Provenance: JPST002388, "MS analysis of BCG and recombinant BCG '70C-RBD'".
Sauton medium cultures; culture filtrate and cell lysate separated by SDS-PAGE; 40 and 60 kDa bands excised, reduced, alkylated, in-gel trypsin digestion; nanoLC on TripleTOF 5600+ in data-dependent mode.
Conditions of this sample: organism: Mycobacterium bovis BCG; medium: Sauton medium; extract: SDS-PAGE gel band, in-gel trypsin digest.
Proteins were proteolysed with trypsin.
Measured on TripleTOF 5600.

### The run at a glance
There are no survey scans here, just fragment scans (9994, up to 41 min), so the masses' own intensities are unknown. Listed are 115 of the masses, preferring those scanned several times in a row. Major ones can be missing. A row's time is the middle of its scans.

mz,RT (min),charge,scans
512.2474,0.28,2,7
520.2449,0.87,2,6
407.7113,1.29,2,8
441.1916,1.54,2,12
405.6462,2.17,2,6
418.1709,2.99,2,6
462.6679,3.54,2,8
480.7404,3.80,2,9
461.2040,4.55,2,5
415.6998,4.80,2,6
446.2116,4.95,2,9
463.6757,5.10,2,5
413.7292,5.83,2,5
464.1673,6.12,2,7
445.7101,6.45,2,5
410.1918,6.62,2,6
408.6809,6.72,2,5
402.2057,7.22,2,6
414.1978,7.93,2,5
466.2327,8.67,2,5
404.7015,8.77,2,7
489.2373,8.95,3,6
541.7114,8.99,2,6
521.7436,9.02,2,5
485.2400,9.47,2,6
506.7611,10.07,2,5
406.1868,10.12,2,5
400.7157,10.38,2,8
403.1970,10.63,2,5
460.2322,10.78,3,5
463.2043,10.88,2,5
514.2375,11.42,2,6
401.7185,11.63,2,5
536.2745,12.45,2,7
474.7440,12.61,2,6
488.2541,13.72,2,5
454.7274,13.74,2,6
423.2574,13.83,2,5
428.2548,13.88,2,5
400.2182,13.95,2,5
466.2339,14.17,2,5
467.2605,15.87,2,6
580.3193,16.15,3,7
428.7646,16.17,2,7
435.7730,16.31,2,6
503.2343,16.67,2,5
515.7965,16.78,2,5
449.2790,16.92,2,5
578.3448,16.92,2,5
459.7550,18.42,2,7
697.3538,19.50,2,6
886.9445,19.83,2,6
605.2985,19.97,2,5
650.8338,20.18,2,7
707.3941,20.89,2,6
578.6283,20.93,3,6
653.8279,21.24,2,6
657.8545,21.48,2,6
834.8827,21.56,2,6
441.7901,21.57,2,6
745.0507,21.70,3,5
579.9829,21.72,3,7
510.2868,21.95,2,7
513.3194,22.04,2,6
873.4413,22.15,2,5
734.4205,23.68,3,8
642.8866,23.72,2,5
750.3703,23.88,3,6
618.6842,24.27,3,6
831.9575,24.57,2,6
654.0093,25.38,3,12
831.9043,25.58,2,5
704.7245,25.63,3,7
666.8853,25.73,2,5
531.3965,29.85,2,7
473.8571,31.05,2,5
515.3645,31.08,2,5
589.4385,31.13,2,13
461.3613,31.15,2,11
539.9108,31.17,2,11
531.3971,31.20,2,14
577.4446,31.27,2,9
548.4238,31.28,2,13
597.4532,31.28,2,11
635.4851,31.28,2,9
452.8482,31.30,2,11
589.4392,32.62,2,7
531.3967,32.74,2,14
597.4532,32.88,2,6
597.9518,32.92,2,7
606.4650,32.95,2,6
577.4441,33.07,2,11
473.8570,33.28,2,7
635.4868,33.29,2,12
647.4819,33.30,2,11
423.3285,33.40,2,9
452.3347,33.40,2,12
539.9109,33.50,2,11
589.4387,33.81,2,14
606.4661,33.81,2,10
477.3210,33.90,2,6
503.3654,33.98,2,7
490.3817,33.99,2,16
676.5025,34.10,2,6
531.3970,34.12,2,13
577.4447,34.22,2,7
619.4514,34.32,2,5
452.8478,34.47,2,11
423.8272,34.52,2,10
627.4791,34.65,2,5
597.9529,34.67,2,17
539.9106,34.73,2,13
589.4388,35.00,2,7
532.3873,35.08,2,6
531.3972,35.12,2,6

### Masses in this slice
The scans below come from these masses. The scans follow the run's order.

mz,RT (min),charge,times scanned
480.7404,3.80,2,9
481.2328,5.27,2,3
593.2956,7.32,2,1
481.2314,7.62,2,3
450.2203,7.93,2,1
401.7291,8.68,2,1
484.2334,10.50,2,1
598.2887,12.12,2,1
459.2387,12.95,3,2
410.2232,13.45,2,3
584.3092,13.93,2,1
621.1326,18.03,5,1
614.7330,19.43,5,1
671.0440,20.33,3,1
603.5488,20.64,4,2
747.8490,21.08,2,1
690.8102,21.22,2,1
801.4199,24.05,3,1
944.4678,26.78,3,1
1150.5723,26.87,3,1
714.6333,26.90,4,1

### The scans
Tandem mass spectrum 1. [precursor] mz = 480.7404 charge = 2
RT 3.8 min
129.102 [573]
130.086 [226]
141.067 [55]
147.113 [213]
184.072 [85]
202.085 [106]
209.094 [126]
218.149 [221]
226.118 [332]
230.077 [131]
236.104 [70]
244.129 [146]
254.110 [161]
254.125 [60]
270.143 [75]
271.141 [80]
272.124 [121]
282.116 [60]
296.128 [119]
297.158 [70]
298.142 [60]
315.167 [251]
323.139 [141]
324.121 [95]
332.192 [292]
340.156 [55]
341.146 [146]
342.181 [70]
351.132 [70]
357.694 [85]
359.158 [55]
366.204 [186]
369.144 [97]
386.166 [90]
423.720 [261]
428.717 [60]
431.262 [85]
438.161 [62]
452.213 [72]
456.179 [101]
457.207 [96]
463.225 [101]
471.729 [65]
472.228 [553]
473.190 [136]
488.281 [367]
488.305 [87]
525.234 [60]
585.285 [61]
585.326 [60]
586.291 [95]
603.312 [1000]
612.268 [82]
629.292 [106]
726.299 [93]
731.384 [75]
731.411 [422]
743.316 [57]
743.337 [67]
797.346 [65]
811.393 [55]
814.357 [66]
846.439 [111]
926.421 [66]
What each peak is: 147.113 (y(1)), 218.149 (y(2)), 332.192 (y(3)), 431.262 (y(4)), 488.281 (y(5)), 603.312 (y(6)), 731.411 (y(7)), 366.204 (y(7)^2+), 846.439 (y(8)), 423.720 (y(8)^2+), 230.077 (b(2)), 473.190 (b(4)), 629.292 (b(6)), 743.337 (b(7)), 814.357 (b(8)), 129.102 (y(1)-H2O), 130.086 (y(1)-NH3), 315.167 (y(3)-NH3), 585.285 (y(6)-H2O), 586.291 (y(6)-NH3), 357.694 (y(7)-NH3^2+), 340.156 (b(3)-H2O), 341.146 (b(3)-NH3), 456.179 (b(4)-NH3), 612.268 (b(6)-NH3), 726.299 (b(7)-NH3), 797.346 (b(8)-NH3), 202.085 (a(2)), 471.729 (prec-H2O^2+), 472.228 (prec-NH3^2+), 244.129 (internal DK), 271.141 (internal GVN), 272.124 (internal DGV), 342.181 (internal GVNA), 359.158 (internal DKD), 386.166 (internal DGVN)
Likeliest peptide: NDKDGVNAK, almost certain

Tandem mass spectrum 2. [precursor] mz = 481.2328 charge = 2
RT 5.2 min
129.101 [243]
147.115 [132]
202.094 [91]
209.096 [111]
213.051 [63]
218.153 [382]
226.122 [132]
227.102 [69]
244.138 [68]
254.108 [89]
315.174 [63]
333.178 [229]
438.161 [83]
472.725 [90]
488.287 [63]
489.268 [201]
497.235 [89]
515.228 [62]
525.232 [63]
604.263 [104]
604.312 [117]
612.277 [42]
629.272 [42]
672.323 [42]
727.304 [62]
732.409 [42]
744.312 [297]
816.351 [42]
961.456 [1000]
Against scan 1, this peptide measures about 0.98 Da heavier. Recurring here: that scan's y(1) and y(2). Moved by the same mass: that scan's b(7) to 744.312, y(3) to 333.178, y(5) to 489.268, y(7) to 732.409.
What each peak is: 147.115 (y(1)), 218.153 (y(2)), 333.178 (y(3)), 489.268 (y(5)), 604.312 (y(6)), 732.409 (y(7)), 629.272 (b(6)), 744.312 (b(7)), 129.101 (y(1)-H2O), 315.174 (y(3)-H2O), 213.051 (b(2)-NH3), 612.277 (b(6)-NH3), 727.304 (b(7)-NH3), 472.725 (prec-NH3^2+), 961.456 (prec)
Likeliest peptide: NDKDGVN(deam)AK, almost certain

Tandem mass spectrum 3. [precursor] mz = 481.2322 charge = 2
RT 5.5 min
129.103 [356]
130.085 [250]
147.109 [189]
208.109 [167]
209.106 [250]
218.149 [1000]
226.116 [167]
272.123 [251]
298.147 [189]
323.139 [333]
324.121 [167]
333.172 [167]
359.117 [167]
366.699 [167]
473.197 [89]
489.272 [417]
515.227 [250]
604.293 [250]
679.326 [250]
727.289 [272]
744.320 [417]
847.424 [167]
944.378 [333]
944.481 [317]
Same precursor as scan 2 and at about the same time. Recurring here: that scan's b(7), y(1), y(2), y(3) and y(5).
What each peak is: 147.109 (y(1)), 218.149 (y(2)), 333.172 (y(3)), 489.272 (y(5)), 604.293 (y(6)), 366.699 (y(7)^2+), 847.424 (y(8)), 473.197 (b(4)), 744.320 (b(7)), 129.103 (y(1)-H2O), 130.085 (y(1)-NH3), 208.109 (y(4)-NH3^2+), 727.289 (b(7)-NH3), 272.123 (internal DGV)
Likeliest peptide: NDKDGVN(deam)AK, almost certain

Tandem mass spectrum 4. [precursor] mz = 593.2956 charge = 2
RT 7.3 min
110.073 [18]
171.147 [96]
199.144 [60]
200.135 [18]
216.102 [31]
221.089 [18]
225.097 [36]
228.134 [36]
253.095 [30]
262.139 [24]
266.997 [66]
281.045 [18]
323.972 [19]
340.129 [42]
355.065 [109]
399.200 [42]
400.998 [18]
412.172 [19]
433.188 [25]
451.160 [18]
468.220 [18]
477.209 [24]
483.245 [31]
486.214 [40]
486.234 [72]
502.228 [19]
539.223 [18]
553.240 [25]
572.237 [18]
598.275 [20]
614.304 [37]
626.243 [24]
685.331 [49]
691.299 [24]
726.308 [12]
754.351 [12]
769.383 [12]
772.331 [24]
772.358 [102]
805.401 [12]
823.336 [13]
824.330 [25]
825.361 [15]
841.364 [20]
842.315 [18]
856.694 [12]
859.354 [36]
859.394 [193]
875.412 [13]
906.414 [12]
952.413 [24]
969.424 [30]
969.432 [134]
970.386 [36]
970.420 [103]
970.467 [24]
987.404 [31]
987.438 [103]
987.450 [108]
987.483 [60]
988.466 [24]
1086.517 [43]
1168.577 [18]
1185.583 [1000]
What each peak is: 262.139 (y(2)), 399.200 (y(3)), 486.234 (y(4)), 685.331 (y(6)), 772.358 (y(7)), 859.394 (y(8)), 987.450 (y(9)), 1086.517 (y(10)), 199.144 (b(2)), 468.220 (y(4)-H2O), 754.351 (y(7)-H2O), 969.432 (y(9)-H2O), 970.420 (y(9)-NH3), 769.383 (b(8)-H2O), 171.147 (a(2)), 1185.583 (prec), 340.129 (internal SHD), 110.073 (imm(H)), 988.466 (y(9) 13C)
Likeliest peptide: VVQSSAQSHDK, almost certain

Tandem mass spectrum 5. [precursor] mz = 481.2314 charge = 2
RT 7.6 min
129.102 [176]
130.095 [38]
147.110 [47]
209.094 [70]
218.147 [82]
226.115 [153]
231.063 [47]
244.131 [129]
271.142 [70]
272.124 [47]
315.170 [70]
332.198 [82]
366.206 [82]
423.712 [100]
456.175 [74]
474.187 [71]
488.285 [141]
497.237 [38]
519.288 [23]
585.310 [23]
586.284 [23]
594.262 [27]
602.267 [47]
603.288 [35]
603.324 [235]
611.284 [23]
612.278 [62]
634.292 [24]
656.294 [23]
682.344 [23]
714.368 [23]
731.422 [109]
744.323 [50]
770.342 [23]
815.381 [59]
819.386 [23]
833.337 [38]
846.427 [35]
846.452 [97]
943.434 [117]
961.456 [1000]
Same precursor as scan 3, but 2 min later. A modification may sit on another residue here, which would move the fragments between the two sites. Recurring here: that scan's b(7), y(1) and y(2).
What each peak is: 147.110 (y(1)), 218.147 (y(2)), 332.198 (y(3)), 488.285 (y(5)), 603.324 (y(6)), 731.422 (y(7)), 366.206 (y(7)^2+), 846.427 (y(8)), 423.712 (y(8)^2+), 231.063 (b(2)), 474.187 (b(4)), 744.323 (b(7)), 815.381 (b(8)), 129.102 (y(1)-H2O), 315.170 (y(3)-NH3), 585.310 (y(6)-H2O), 586.284 (y(6)-NH3), 714.368 (y(7)-NH3), 456.175 (b(4)-H2O), 612.278 (b(6)-H2O), 961.456 (prec), 271.142 (internal GVN), 272.124 (internal DGV)
Likeliest peptide: N(deam)DKDGVNAK, almost certain

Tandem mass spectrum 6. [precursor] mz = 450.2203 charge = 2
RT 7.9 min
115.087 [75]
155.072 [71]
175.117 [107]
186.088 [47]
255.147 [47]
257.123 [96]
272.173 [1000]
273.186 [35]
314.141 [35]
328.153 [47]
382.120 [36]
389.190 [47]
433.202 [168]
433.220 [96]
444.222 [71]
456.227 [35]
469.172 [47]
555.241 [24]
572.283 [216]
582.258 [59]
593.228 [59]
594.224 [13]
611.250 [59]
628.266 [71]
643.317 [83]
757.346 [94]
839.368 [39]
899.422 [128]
What each peak is: 175.117 (y(1)), 272.173 (y(2)), 444.222 (y(4)), 572.283 (y(5)), 643.317 (y(6)), 757.346 (y(7)), 257.123 (b(3)), 328.153 (b(4)), 456.227 (b(5)), 628.266 (b(7)), 255.147 (y(2)-NH3), 555.241 (y(5)-NH3), 611.250 (b(7)-NH3), 115.087 (a(2)), 899.422 (prec), 186.088 (internal AN), 314.141 (internal NAQ)
Likeliest peptide: AANAQGDPR, almost certain

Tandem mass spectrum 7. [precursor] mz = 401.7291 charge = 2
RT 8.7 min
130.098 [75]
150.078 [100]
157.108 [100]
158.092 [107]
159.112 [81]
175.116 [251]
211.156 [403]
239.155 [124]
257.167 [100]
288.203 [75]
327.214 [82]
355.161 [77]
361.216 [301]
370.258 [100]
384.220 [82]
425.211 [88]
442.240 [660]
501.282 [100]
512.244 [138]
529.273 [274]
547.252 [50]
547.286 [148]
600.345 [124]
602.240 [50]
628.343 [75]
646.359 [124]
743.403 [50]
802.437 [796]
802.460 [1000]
What each peak is: 175.116 (y(1)), 361.216 (y(3)), 547.286 (y(5)), 646.359 (y(6)), 327.214 (b(3)), 442.240 (b(4)), 529.273 (b(5)), 628.343 (b(6)), 157.108 (y(1)-H2O), 158.092 (y(1)-NH3), 257.167 (y(2)-NH3), 239.155 (b(2)-NH3), 425.211 (b(4)-NH3), 512.244 (b(5)-NH3), 501.282 (a(5)), 600.345 (a(6)), 802.460 (prec)
Likeliest peptide: RVADSVR, almost certain

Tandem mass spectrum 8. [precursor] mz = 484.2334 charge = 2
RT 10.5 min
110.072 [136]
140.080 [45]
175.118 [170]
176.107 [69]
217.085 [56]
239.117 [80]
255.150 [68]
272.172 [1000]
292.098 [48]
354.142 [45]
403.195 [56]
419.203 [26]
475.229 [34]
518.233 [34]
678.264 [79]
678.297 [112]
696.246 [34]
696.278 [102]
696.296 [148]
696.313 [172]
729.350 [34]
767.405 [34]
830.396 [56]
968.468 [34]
What each peak is: 175.118 (y(1)), 272.172 (y(2)), 729.350 (y(6)), 830.396 (y(7)), 239.117 (b(2)), 354.142 (b(3)), 696.296 (b(6)), 255.150 (y(2)-NH3), 678.297 (b(6)-H2O), 475.229 (prec-H2O^2+), 217.085 (internal TD), 110.072 (imm(H))
Likeliest peptide: HTDLNDPR, almost certain

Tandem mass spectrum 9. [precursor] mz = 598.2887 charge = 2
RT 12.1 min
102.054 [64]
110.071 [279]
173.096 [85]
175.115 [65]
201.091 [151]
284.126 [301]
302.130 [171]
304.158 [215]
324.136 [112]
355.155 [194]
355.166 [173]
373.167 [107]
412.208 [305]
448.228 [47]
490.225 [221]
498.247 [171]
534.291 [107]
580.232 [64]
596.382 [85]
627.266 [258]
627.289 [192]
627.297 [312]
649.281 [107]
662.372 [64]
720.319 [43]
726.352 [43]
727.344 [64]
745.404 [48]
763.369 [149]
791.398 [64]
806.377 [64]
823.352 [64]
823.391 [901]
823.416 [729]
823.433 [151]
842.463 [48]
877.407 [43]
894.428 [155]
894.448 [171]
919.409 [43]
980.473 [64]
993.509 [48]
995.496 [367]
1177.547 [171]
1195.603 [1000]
What each peak is: 175.115 (y(1)), 304.158 (y(2)), 490.225 (y(4)), 627.289 (y(5)), 726.352 (y(6)), 823.416 (y(7)), 412.208 (y(7)^2+), 894.448 (y(8)), 995.496 (y(9)), 498.247 (y(9)^2+), 201.091 (b(2)), 302.130 (b(3)), 373.167 (b(4)), 763.369 (b(8)), 806.377 (y(7)-NH3), 877.407 (y(8)-NH3), 284.126 (b(3)-H2O), 355.166 (b(4)-H2O), 173.096 (a(2)), 102.054 (imm(E)), 110.071 (imm(H))
Likeliest peptide: AETAPVHGEER, almost certain

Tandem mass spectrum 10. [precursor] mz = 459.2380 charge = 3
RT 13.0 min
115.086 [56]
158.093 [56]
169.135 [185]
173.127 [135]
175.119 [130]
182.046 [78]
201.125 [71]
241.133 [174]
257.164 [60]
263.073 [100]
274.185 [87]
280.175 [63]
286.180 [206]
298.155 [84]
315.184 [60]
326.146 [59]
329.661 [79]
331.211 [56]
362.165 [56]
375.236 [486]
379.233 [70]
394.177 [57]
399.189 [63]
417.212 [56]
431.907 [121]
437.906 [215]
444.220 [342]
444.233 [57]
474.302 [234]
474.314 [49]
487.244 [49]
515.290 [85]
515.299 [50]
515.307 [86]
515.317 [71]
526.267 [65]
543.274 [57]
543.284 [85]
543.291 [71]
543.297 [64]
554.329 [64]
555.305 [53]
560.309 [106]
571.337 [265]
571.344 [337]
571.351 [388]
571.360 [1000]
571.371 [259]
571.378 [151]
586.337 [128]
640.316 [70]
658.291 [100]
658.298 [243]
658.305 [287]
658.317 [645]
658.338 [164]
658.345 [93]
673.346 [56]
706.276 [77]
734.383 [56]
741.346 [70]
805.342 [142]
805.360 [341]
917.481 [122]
What each peak is: 175.119 (y(1)), 274.185 (y(2)), 375.236 (y(3)), 474.302 (y(4)), 571.360 (y(5)), 286.180 (y(5)^2+), 417.212 (y(7)^2+), 315.184 (b(3)), 158.093 (b(3)^2+), 444.220 (b(4)), 543.291 (b(5)), 658.317 (b(6)), 329.661 (b(6)^2+), 805.342 (b(7)), 257.164 (y(2)-NH3), 554.329 (y(5)-NH3), 241.133 (b(2)-NH3), 298.155 (b(3)-NH3), 526.267 (b(5)-NH3), 640.316 (b(6)-H2O), 741.346 (b(7)-CH4SO), 394.177 (b(7)-H2O^2+), 515.290 (a(5)), 437.906 (prec-CH4SO^3+), 173.127 (internal VT-CO), 201.125 (internal VT), 263.073 (internal DM(ox))
Likeliest peptide: TRGEVDM(ox)PVTVR, almost certain

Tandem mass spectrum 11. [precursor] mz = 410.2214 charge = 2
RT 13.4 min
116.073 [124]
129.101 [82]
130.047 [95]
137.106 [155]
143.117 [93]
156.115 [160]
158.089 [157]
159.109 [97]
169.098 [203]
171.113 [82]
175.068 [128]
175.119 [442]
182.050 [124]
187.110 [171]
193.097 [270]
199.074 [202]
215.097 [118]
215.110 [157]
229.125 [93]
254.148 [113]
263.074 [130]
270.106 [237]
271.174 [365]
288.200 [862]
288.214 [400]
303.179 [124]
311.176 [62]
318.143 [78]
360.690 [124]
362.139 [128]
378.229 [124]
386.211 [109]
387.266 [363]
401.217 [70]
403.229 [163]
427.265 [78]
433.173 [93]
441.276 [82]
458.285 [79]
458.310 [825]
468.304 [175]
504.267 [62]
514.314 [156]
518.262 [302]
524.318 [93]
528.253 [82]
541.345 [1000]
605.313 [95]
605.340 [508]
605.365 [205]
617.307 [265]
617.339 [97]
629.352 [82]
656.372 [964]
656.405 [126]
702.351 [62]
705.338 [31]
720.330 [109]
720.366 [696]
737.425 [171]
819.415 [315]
What each peak is: 175.119 (y(1)), 288.200 (y(2)), 387.266 (y(3)), 458.310 (y(4)), 605.340 (y(5)), 303.179 (y(5)^2+), 720.366 (y(6)), 360.690 (y(6)^2+), 215.097 (b(2)), 362.139 (b(3)), 433.173 (b(4)), 158.089 (y(1)-NH3), 271.174 (y(2)-NH3), 441.276 (y(4)-NH3), 541.345 (y(5)-CH4SO), 656.372 (y(6)-CH4SO), 702.351 (y(6)-H2O), 187.110 (a(2)), 401.217 (prec-H2O^2+), 318.143 (internal M(ox)AV)
Likeliest peptide: VDM(ox)AVLR, almost certain

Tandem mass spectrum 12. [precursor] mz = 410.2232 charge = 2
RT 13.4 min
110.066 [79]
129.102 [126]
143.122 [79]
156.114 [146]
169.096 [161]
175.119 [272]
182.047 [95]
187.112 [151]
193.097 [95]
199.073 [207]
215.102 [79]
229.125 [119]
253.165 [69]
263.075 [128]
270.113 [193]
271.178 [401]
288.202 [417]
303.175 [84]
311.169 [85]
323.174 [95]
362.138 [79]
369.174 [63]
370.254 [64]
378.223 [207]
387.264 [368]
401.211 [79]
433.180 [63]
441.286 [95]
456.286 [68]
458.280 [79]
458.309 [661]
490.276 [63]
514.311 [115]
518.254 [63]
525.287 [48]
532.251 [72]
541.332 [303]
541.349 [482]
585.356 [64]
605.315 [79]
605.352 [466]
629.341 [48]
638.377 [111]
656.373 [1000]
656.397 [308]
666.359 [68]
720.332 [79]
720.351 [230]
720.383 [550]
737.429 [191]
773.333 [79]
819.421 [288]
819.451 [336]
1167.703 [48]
Same precursor as scan 11 and at about the same time. The peaks in common include scan 11's b(4), y(1), y(2), y(3), y(4), y(5), y(5)^2+ and y(6).
What each peak is: 175.119 (y(1)), 288.202 (y(2)), 387.264 (y(3)), 458.309 (y(4)), 605.352 (y(5)), 303.175 (y(5)^2+), 720.383 (y(6)), 215.102 (b(2)), 362.138 (b(3)), 433.180 (b(4)), 532.251 (b(5)), 271.178 (y(2)-NH3), 370.254 (y(3)-NH3), 441.286 (y(4)-NH3), 541.349 (y(5)-CH4SO), 656.373 (y(6)-CH4SO), 369.174 (b(4)-CH4SO), 187.112 (a(2)), 378.223 (prec-CH4SO^2+), 401.211 (prec-H2O^2+)
Likeliest peptide: VDM(ox)AVLR, almost certain

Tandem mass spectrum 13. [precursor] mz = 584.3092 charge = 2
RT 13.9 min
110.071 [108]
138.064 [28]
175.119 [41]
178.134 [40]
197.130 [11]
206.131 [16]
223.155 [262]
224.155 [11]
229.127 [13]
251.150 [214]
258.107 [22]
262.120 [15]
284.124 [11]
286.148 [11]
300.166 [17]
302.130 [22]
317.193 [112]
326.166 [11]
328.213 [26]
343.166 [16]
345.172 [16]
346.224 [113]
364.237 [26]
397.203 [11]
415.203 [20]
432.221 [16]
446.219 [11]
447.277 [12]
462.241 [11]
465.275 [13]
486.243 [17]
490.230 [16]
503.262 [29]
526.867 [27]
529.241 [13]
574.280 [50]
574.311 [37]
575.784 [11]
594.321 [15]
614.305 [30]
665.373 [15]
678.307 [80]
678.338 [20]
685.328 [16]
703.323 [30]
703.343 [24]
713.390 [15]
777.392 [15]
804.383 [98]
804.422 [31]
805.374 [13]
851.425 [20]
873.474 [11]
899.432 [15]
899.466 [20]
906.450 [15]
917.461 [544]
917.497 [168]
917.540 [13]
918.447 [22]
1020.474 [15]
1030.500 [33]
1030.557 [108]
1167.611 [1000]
What each peak is: 175.119 (y(1)), 317.193 (y(3)), 432.221 (y(4)), 503.262 (y(5)), 574.280 (y(6)), 703.343 (y(7)), 804.383 (y(8)), 917.461 (y(9)), 1030.557 (y(10)), 251.150 (b(2)), 364.237 (b(3)), 465.275 (b(4)), 594.321 (b(5)), 665.373 (b(6)), 851.425 (b(8)), 229.127 (y(2)-NH3), 300.166 (y(3)-NH3), 415.203 (y(4)-NH3), 486.243 (y(5)-NH3), 685.328 (y(7)-H2O), 343.166 (y(7)-H2O^2+), 899.466 (y(9)-H2O), 346.224 (b(3)-H2O), 447.277 (b(4)-H2O), 223.155 (a(2)), 575.784 (prec-NH3^2+), 1167.611 (prec), 258.107 (internal AAD), 284.124 (internal TEA-H2O), 302.130 (internal TEA), 110.071 (imm(H)), 224.155 (a(2) 13C), 805.374 (y(8) 13C)
Likeliest peptide: HILTEAADAAR, almost certain

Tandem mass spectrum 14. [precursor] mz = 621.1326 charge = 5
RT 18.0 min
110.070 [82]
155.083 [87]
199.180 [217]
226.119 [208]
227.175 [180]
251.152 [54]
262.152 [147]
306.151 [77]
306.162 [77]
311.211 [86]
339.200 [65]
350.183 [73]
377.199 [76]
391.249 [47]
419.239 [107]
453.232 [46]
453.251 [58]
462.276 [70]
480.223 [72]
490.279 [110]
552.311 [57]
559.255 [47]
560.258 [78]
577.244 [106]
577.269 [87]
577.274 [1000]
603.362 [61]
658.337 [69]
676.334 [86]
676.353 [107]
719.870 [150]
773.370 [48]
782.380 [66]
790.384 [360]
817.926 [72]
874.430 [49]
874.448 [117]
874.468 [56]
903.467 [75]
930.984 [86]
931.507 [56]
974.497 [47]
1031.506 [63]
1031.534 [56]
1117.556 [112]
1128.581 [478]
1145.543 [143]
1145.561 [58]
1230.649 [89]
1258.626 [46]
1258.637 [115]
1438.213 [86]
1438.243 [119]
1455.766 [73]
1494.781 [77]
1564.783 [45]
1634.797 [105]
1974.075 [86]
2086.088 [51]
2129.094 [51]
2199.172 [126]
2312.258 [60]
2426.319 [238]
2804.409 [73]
What each peak is: 262.152 (y(2)), 480.223 (y(3)), 577.274 (y(4)), 676.334 (y(5)), 790.384 (y(6)), 903.467 (y(7)), 974.497 (y(8)), 1031.534 (y(9)), 1128.581 (y(10)), 2804.409 (y(25)), 1438.243 (y(26)^2+), 1494.781 (y(27)^2+), 227.175 (b(2)), 603.362 (b(6)), 930.984 (b(17)^2+), 1974.075 (b(18)), 2199.172 (b(21)), 2312.258 (b(22)), 2426.319 (b(23)), 559.255 (y(4)-H2O), 658.337 (y(5)-H2O), 773.370 (y(6)-NH3), 462.276 (b(9)-H2O^2+), 1455.766 (b(27)-NH3^2+), 199.180 (a(2)), 155.083 (internal PG), 226.119 (internal PQ), 251.152 (internal HL), 306.151 (internal PAH), 339.200 (internal LPQ), 377.199 (internal APAH), 419.239 (internal PAHL), 453.251 (internal PGAIN), 552.311 (internal PGAINV), 110.070 (imm(H))
Likeliest peptide: ILAPAHLPQEQSQRPGHIPGAINVPW(diox)SR, highly likely

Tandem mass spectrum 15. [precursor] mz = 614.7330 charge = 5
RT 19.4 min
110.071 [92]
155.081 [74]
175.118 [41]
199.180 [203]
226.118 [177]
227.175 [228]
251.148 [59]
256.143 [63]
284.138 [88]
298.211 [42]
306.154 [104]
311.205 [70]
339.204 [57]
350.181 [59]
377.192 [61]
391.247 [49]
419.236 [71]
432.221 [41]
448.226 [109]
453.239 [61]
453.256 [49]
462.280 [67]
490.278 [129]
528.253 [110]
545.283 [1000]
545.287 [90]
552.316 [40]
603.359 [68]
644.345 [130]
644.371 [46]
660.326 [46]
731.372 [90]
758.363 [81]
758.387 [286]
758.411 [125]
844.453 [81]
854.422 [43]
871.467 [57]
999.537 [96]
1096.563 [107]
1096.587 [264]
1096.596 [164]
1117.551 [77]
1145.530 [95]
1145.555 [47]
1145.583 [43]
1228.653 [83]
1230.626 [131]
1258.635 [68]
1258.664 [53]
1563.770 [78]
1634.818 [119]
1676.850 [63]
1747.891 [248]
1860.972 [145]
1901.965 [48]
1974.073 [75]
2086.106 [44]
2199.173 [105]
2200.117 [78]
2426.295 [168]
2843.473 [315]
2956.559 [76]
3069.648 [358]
Against scan 14, this peptide measures about 32.00 Da lighter. The peaks in common include scan 14's b(2), b(6), b(18), b(21) and b(23). Shifted by that mass: that scan's y(3) to 448.226, y(4) to 545.283, y(5) to 644.345, y(6) to 758.387, y(7) to 871.467.
What each peak is: 175.118 (y(1)), 448.226 (y(3)), 545.283 (y(4)), 644.345 (y(5)), 758.387 (y(6)), 871.467 (y(7)), 999.537 (y(9)), 1096.587 (y(10)), 2843.473 (y(26)), 2956.559 (y(27)), 227.175 (b(2)), 298.211 (b(3)), 603.359 (b(6)), 1860.972 (b(17)), 1974.073 (b(18)), 2199.173 (b(21)), 2426.295 (b(23)), 528.253 (y(4)-NH3), 462.280 (b(9)-H2O^2+), 199.180 (a(2)), 3069.648 (prec), 155.081 (internal PG), 226.118 (internal PQ), 251.148 (internal HL), 256.143 (internal PW-CO), 284.138 (internal PW), 306.154 (internal PAH), 339.204 (internal LPQ), 377.192 (internal APAH), 419.236 (internal PAHL), 453.239 (internal PGAIN), 552.316 (internal PGAINV), 110.071 (imm(H))
Likeliest peptide: ILAPAHLPQEQSQRPGHIPGAINVPWSR, highly likely
Probably co-isolated: EALALALDQER, 2+, precursor 614.83. Ions: 432.221 (y(3)), 660.326 (y(5)), 731.372 (y(6)), 844.453 (y(7))

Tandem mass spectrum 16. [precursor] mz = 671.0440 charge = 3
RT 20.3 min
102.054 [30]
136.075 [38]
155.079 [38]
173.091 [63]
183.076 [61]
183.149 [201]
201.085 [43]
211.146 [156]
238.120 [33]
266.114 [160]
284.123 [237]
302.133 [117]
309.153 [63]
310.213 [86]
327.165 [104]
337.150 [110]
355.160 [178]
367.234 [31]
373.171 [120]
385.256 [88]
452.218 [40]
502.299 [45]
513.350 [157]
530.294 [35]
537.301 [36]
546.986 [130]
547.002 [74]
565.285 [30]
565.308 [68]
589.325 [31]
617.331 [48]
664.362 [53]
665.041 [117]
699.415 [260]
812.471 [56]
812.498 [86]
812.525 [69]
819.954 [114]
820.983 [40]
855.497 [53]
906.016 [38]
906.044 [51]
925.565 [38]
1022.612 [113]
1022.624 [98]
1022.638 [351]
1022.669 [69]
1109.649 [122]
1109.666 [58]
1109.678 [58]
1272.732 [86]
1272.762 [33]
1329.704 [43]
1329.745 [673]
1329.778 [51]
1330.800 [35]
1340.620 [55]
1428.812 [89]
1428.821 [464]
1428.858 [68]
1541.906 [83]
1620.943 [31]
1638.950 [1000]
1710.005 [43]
What each peak is: 385.256 (y(3)), 513.350 (y(4)), 699.415 (y(6)), 812.498 (y(7)), 925.565 (y(8)), 1022.638 (y(9)), 1109.666 (y(10)), 1272.732 (y(11)), 1329.745 (y(12)), 1428.821 (y(13)), 1541.906 (y(14)), 1638.950 (y(15)), 1710.005 (y(16)), 855.497 (y(16)^2+), 906.016 (y(17)^2+), 201.085 (b(2)), 302.133 (b(3)), 373.171 (b(4)), 1620.943 (y(15)-H2O), 183.076 (b(2)-H2O), 284.123 (b(3)-H2O), 355.160 (b(4)-H2O), 452.218 (b(5)-H2O), 565.308 (b(6)-H2O), 664.362 (b(7)-H2O), 102.054 (a(1)), 173.091 (a(2)), 665.041 (prec-H2O^3+), 183.149 (internal PI-CO), 211.146 (internal PI), 310.213 (internal PIV), 367.234 (internal PIVG), 530.294 (internal PIVGY), 617.331 (internal PIVGYS), 136.075 (imm(Y))
Likeliest peptide: EATAPIVGYSPIIGEKPLR, almost certain

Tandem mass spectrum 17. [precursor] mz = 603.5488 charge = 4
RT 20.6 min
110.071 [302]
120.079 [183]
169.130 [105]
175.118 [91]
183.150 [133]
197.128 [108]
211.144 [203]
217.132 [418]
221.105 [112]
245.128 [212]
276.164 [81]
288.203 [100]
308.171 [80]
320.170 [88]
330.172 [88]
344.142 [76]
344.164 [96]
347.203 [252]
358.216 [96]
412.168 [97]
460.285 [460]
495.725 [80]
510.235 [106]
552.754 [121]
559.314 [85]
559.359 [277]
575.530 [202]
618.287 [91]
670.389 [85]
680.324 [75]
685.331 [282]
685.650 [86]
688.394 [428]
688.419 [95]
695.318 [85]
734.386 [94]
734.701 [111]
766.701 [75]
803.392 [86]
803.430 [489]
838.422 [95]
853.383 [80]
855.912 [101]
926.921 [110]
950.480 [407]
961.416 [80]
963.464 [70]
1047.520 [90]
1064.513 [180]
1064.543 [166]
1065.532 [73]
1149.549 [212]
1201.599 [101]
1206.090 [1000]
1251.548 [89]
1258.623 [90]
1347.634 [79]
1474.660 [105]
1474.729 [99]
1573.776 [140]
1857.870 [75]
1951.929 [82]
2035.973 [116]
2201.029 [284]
What each peak is: 175.118 (y(1)), 276.164 (y(2)), 347.203 (y(3)), 460.285 (y(4)), 559.359 (y(5)), 688.394 (y(6)), 803.430 (y(7)), 950.480 (y(8)), 1064.543 (y(9)), 1201.599 (y(10)), 1258.623 (y(11)), 680.324 (y(12)^2+), 1474.660 (y(13)), 1573.776 (y(14)), 855.912 (y(15)^2+), 1857.870 (y(16)), 685.331 (y(18)^3+), 2201.029 (y(19)), 1149.549 (y(20)^2+), 766.701 (y(20)^3+), 211.144 (b(2)), 358.216 (b(3)), 838.422 (b(7)), 1347.634 (b(12)), 926.921 (b(16)^2+), 618.287 (b(16)^3+), 1951.929 (b(17)), 330.172 (y(3)-NH3), 670.389 (y(6)-H2O), 1047.520 (y(9)-NH3), 2035.973 (y(18)-H2O), 853.383 (b(15)-H2O^2+), 183.150 (a(2)), 1206.090 (prec^2+), 169.130 (internal PV-CO), 197.128 (internal PV), 217.132 (internal PF-CO), 245.128 (internal PF), 344.142 (internal DEV), 344.164 (internal PVM(ox)), 695.318 (internal PVM(ox)HVD), 110.071 (imm(H)), 120.079 (imm(F)), 1065.532 (y(9) 13C)
Likeliest peptide: LPFPVM(ox)HVDTGHNFDEVIATR, almost certain

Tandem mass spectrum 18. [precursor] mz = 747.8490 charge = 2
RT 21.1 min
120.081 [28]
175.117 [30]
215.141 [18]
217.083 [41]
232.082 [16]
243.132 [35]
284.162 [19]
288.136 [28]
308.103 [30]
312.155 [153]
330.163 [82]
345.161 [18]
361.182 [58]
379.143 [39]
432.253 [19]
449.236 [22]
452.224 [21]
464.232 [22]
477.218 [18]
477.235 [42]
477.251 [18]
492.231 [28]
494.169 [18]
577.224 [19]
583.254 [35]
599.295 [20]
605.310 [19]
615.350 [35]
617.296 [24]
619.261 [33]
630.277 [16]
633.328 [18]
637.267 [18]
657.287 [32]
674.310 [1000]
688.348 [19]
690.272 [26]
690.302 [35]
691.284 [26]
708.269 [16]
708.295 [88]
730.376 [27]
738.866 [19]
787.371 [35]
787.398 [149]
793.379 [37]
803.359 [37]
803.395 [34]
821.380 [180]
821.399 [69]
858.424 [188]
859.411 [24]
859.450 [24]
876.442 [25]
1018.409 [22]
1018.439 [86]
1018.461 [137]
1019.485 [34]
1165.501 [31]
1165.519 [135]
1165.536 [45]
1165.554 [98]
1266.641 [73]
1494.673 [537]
What each peak is: 175.117 (y(1)), 361.182 (y(3)), 674.310 (y(6)), 787.398 (y(7)), 858.424 (y(8)), 1018.461 (y(9)), 1165.536 (y(10)), 583.254 (y(10)^2+), 217.083 (b(2)), 330.163 (b(3)), 477.235 (b(4)), 637.267 (b(5)), 708.295 (b(6)), 821.380 (b(7)), 1019.485 (b(9)), 657.287 (y(6)-NH3), 312.155 (b(3)-H2O), 619.261 (b(5)-H2O), 690.302 (b(6)-H2O), 803.359 (b(7)-H2O), 449.236 (a(4)), 793.379 (a(7)), 738.866 (prec-H2O^2+), 1494.673 (prec), 215.141 (internal TI), 308.103 (internal FC(cam)), 345.161 (internal C(cam)AI), 379.143 (internal FC(cam)A), 492.231 (internal IFC(cam)A), 120.081 (imm(F))
Likeliest peptide: DTIFC(cam)AIPTDADR, almost certain

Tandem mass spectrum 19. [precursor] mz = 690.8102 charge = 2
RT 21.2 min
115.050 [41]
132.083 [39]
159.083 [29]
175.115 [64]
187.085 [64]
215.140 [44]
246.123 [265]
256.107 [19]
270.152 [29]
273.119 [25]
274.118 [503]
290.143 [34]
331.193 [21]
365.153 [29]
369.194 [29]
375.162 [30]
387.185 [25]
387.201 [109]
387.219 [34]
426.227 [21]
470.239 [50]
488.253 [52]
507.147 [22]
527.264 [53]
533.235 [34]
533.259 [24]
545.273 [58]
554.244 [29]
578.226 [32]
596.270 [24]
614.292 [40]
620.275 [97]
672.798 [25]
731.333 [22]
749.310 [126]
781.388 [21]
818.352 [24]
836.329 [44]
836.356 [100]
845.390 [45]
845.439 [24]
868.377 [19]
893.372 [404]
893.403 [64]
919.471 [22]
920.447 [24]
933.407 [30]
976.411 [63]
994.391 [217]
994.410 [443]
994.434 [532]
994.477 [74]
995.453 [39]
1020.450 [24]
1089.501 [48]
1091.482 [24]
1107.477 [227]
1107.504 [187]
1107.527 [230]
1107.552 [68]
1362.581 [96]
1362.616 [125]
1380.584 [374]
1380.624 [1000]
What each peak is: 175.115 (y(1)), 290.143 (y(2)), 533.235 (y(4)), 620.275 (y(5)), 749.310 (y(6)), 375.162 (y(6)^2+), 836.356 (y(7)), 893.372 (y(8)), 994.434 (y(9)), 1107.504 (y(10)), 554.244 (y(10)^2+), 274.118 (b(2)), 387.201 (b(3)), 488.253 (b(4)), 545.273 (b(5)), 1091.482 (b(10)), 273.119 (y(2)-NH3), 731.333 (y(6)-H2O), 818.352 (y(7)-H2O), 976.411 (y(9)-H2O), 1089.501 (y(10)-H2O), 256.107 (b(2)-H2O), 369.194 (b(3)-H2O), 470.239 (b(4)-H2O), 527.264 (b(5)-H2O), 614.292 (b(6)-H2O), 246.123 (a(2)), 1380.624 (prec), 215.140 (internal LT), 995.453 (y(9) 13C)
Likeliest peptide: SWLTGSESGWDR, almost certain

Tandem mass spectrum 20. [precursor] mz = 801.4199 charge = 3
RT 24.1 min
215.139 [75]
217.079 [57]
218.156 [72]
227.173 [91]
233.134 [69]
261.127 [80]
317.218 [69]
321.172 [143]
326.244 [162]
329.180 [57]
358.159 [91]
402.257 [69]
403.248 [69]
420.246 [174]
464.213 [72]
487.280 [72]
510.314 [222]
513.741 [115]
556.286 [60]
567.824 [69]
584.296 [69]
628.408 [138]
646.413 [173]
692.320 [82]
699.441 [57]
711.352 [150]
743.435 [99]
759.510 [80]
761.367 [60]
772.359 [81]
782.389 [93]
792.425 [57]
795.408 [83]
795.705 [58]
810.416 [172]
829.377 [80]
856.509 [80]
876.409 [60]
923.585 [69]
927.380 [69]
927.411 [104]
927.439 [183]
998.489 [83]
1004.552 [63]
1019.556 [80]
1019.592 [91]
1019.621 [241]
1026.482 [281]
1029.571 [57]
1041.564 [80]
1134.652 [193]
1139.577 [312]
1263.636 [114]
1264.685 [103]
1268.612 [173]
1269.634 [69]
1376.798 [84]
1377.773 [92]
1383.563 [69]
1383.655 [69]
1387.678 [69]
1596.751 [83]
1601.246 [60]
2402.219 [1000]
What each peak is: 321.172 (y(3)), 420.246 (y(4)), 646.413 (y(6)), 759.510 (y(7)), 1019.621 (y(9)), 510.314 (y(9)^2+), 1134.652 (y(10)), 567.824 (y(10)^2+), 1263.636 (y(11)), 1376.798 (y(12)), 217.079 (b(2)), 927.411 (b(8)), 464.213 (b(8)^2+), 1026.482 (b(9)), 513.741 (b(9)^2+), 1139.577 (b(10)), 1268.612 (b(11)), 1383.655 (b(12)), 692.320 (b(12)^2+), 1041.564 (b(18)^2+), 628.408 (y(6)-H2O), 998.489 (a(9)), 795.408 (prec-H2O^3+), 2402.219 (prec), 227.173 (internal IL), 261.127 (internal PY), 326.244 (internal LLV), 358.159 (internal LED), 699.441 (internal PYILLV), 711.352 (internal PERQEA), 1269.634 (b(11) 13C)
Likeliest peptide: TDPERQEAVLEDPYILLVSSK, almost certain

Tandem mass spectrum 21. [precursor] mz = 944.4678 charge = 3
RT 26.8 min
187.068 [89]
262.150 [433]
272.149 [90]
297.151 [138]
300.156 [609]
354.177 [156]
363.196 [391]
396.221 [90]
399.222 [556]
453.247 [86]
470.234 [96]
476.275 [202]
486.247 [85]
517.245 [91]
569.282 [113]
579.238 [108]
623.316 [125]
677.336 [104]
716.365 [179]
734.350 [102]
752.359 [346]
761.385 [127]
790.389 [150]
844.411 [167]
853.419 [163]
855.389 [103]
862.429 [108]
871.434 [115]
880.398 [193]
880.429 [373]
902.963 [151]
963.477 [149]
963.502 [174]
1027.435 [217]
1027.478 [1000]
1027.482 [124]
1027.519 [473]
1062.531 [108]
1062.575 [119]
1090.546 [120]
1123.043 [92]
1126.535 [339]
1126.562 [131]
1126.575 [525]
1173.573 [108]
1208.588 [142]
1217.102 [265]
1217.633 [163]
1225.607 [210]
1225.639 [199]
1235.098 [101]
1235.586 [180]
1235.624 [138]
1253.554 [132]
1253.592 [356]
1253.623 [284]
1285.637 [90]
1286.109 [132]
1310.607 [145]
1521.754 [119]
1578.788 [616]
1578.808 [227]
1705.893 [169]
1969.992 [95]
What each peak is: 262.150 (y(2)), 363.196 (y(3)), 476.275 (y(4)), 623.316 (y(5)), 752.359 (y(6)), 880.429 (y(7)), 1027.482 (y(8)), 1126.562 (y(9)), 1225.639 (y(10)), 677.336 (y(11)^2+), 1521.754 (y(13)), 761.385 (y(13)^2+), 1578.788 (y(14)), 871.434 (y(15)^2+), 1969.992 (y(17)), 1123.043 (y(19)^2+), 1173.573 (y(20)^2+), 1217.102 (y(21)^2+), 187.068 (b(2)), 300.156 (b(3)), 399.222 (b(4)), 486.247 (b(5)), 734.350 (b(7)), 862.429 (b(8)), 1090.546 (b(10)), 1253.592 (b(11)), 1310.607 (b(12)), 1705.893 (b(16)), 963.477 (y(8)-CH4SO), 1208.588 (y(10)-NH3), 569.282 (b(6)-H2O), 716.365 (b(7)-H2O), 844.411 (b(8)-H2O), 1235.586 (b(11)-H2O), 1062.531 (a(10)), 1225.607 (a(11)), 297.151 (internal PAQ), 354.177 (internal GPAQ), 396.221 (internal PAQV)
Likeliest peptide: DALVSTFQDLYGPAQVVFQEM(ox)ITSR, almost certain

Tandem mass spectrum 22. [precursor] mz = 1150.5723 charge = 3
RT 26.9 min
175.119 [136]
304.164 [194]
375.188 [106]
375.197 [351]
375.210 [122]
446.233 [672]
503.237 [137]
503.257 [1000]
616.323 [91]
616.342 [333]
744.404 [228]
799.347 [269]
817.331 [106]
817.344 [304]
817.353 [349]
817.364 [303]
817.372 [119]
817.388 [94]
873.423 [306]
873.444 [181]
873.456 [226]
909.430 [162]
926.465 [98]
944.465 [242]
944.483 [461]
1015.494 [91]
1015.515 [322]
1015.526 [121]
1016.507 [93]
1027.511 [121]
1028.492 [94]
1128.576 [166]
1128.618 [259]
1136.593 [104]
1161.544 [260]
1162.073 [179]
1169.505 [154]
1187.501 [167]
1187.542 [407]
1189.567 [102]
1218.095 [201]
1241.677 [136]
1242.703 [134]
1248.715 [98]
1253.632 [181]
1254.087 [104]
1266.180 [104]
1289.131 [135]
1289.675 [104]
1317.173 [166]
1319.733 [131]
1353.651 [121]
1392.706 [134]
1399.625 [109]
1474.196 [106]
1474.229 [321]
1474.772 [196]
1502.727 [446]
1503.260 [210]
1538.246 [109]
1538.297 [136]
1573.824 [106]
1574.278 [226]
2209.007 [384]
What each peak is: 175.119 (y(1)), 304.164 (y(2)), 375.197 (y(3)), 446.233 (y(4)), 503.257 (y(5)), 616.342 (y(6)), 744.404 (y(7)), 873.444 (y(8)), 944.483 (y(9)), 1015.515 (y(10)), 1128.618 (y(11)), 1241.677 (y(12)), 1317.173 (y(26)^2+), 817.353 (b(7)), 1027.511 (b(9)), 1187.542 (b(10)), 1399.625 (b(12)), 2209.007 (b(21)), 926.465 (y(9)-H2O), 799.347 (b(7)-H2O), 1169.505 (b(10)-H2O), 1016.507 (y(10) 13C)
Likeliest peptide: LQSEETEPLC(cam)PDPGIADTAAILLAAEQIGAAER, almost certain

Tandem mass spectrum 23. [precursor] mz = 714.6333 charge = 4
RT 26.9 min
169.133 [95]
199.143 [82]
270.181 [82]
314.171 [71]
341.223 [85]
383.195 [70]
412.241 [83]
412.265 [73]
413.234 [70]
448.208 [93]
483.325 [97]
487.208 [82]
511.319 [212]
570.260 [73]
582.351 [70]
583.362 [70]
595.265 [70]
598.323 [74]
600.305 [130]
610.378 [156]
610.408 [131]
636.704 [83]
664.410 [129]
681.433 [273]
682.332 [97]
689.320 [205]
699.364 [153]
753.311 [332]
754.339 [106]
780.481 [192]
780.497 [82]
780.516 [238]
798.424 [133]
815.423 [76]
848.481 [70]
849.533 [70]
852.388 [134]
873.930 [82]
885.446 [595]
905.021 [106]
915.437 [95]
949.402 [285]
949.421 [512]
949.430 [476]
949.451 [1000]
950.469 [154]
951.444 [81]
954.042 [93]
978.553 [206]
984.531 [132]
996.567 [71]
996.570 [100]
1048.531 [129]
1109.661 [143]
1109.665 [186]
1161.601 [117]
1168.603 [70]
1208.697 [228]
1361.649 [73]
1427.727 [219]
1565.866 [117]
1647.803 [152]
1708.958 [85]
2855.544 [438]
What each peak is: 448.208 (y(4)), 595.265 (y(5)), 753.311 (y(7)), 852.388 (y(8)), 949.451 (y(9)), 1048.531 (y(10)), 1161.601 (y(11)), 1361.649 (y(13)), 1647.803 (y(16)), 873.930 (y(17)^2+), 199.143 (b(2)), 270.181 (b(3)), 511.319 (b(5)), 610.378 (b(6)), 681.433 (b(7)), 780.497 (b(8)), 996.570 (b(10)), 1109.661 (b(11)), 1208.697 (b(12)), 1565.866 (b(16)), 689.320 (y(7)-CH4SO), 885.446 (y(9)-CH4SO), 815.423 (y(16)-H2O^2+), 664.410 (b(7)-NH3), 849.533 (b(9)-H2O), 978.553 (b(10)-H2O), 483.325 (a(5)), 2855.544 (prec), 314.171 (internal AEI), 341.223 (internal QLV), 413.234 (internal AEIV), 950.469 (y(9) 13C)
Likeliest peptide: VVAQLVAVSELVTNAAEIVPVSAM(ox)TGDR, almost certain

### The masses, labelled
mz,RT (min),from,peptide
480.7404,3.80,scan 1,NDKDGVNAK
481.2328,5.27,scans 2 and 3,NDKDGVN(deam)AK
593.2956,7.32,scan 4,VVQSSAQSHDK
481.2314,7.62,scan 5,N(deam)DKDGVNAK
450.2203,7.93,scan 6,AANAQGDPR
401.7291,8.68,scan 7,RVADSVR
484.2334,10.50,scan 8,HTDLNDPR
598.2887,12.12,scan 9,AETAPVHGEER
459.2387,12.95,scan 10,TRGEVDM(ox)PVTVR
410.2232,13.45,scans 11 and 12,VDM(ox)AVLR
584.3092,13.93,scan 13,HILTEAADAAR
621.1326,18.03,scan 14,ILAPAHLPQEQSQRPGHIPGAINVPW(diox)SR
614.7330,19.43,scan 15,ILAPAHLPQEQSQRPGHIPGAINVPWSR
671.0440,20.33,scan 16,EATAPIVGYSPIIGEKPLR
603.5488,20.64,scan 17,LPFPVM(ox)HVDTGHNFDEVIATR
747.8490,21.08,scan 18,DTIFC(cam)AIPTDADR
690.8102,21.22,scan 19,SWLTGSESGWDR
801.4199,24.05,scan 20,TDPERQEAVLEDPYILLVSSK
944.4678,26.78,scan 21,DALVSTFQDLYGPAQVVFQEM(ox)ITSR
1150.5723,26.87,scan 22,LQSEETEPLC(cam)PDPGIADTAAILLAAEQIGAAER
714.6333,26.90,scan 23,VVAQLVAVSELVTNAAEIVPVSAM(ox)TGDR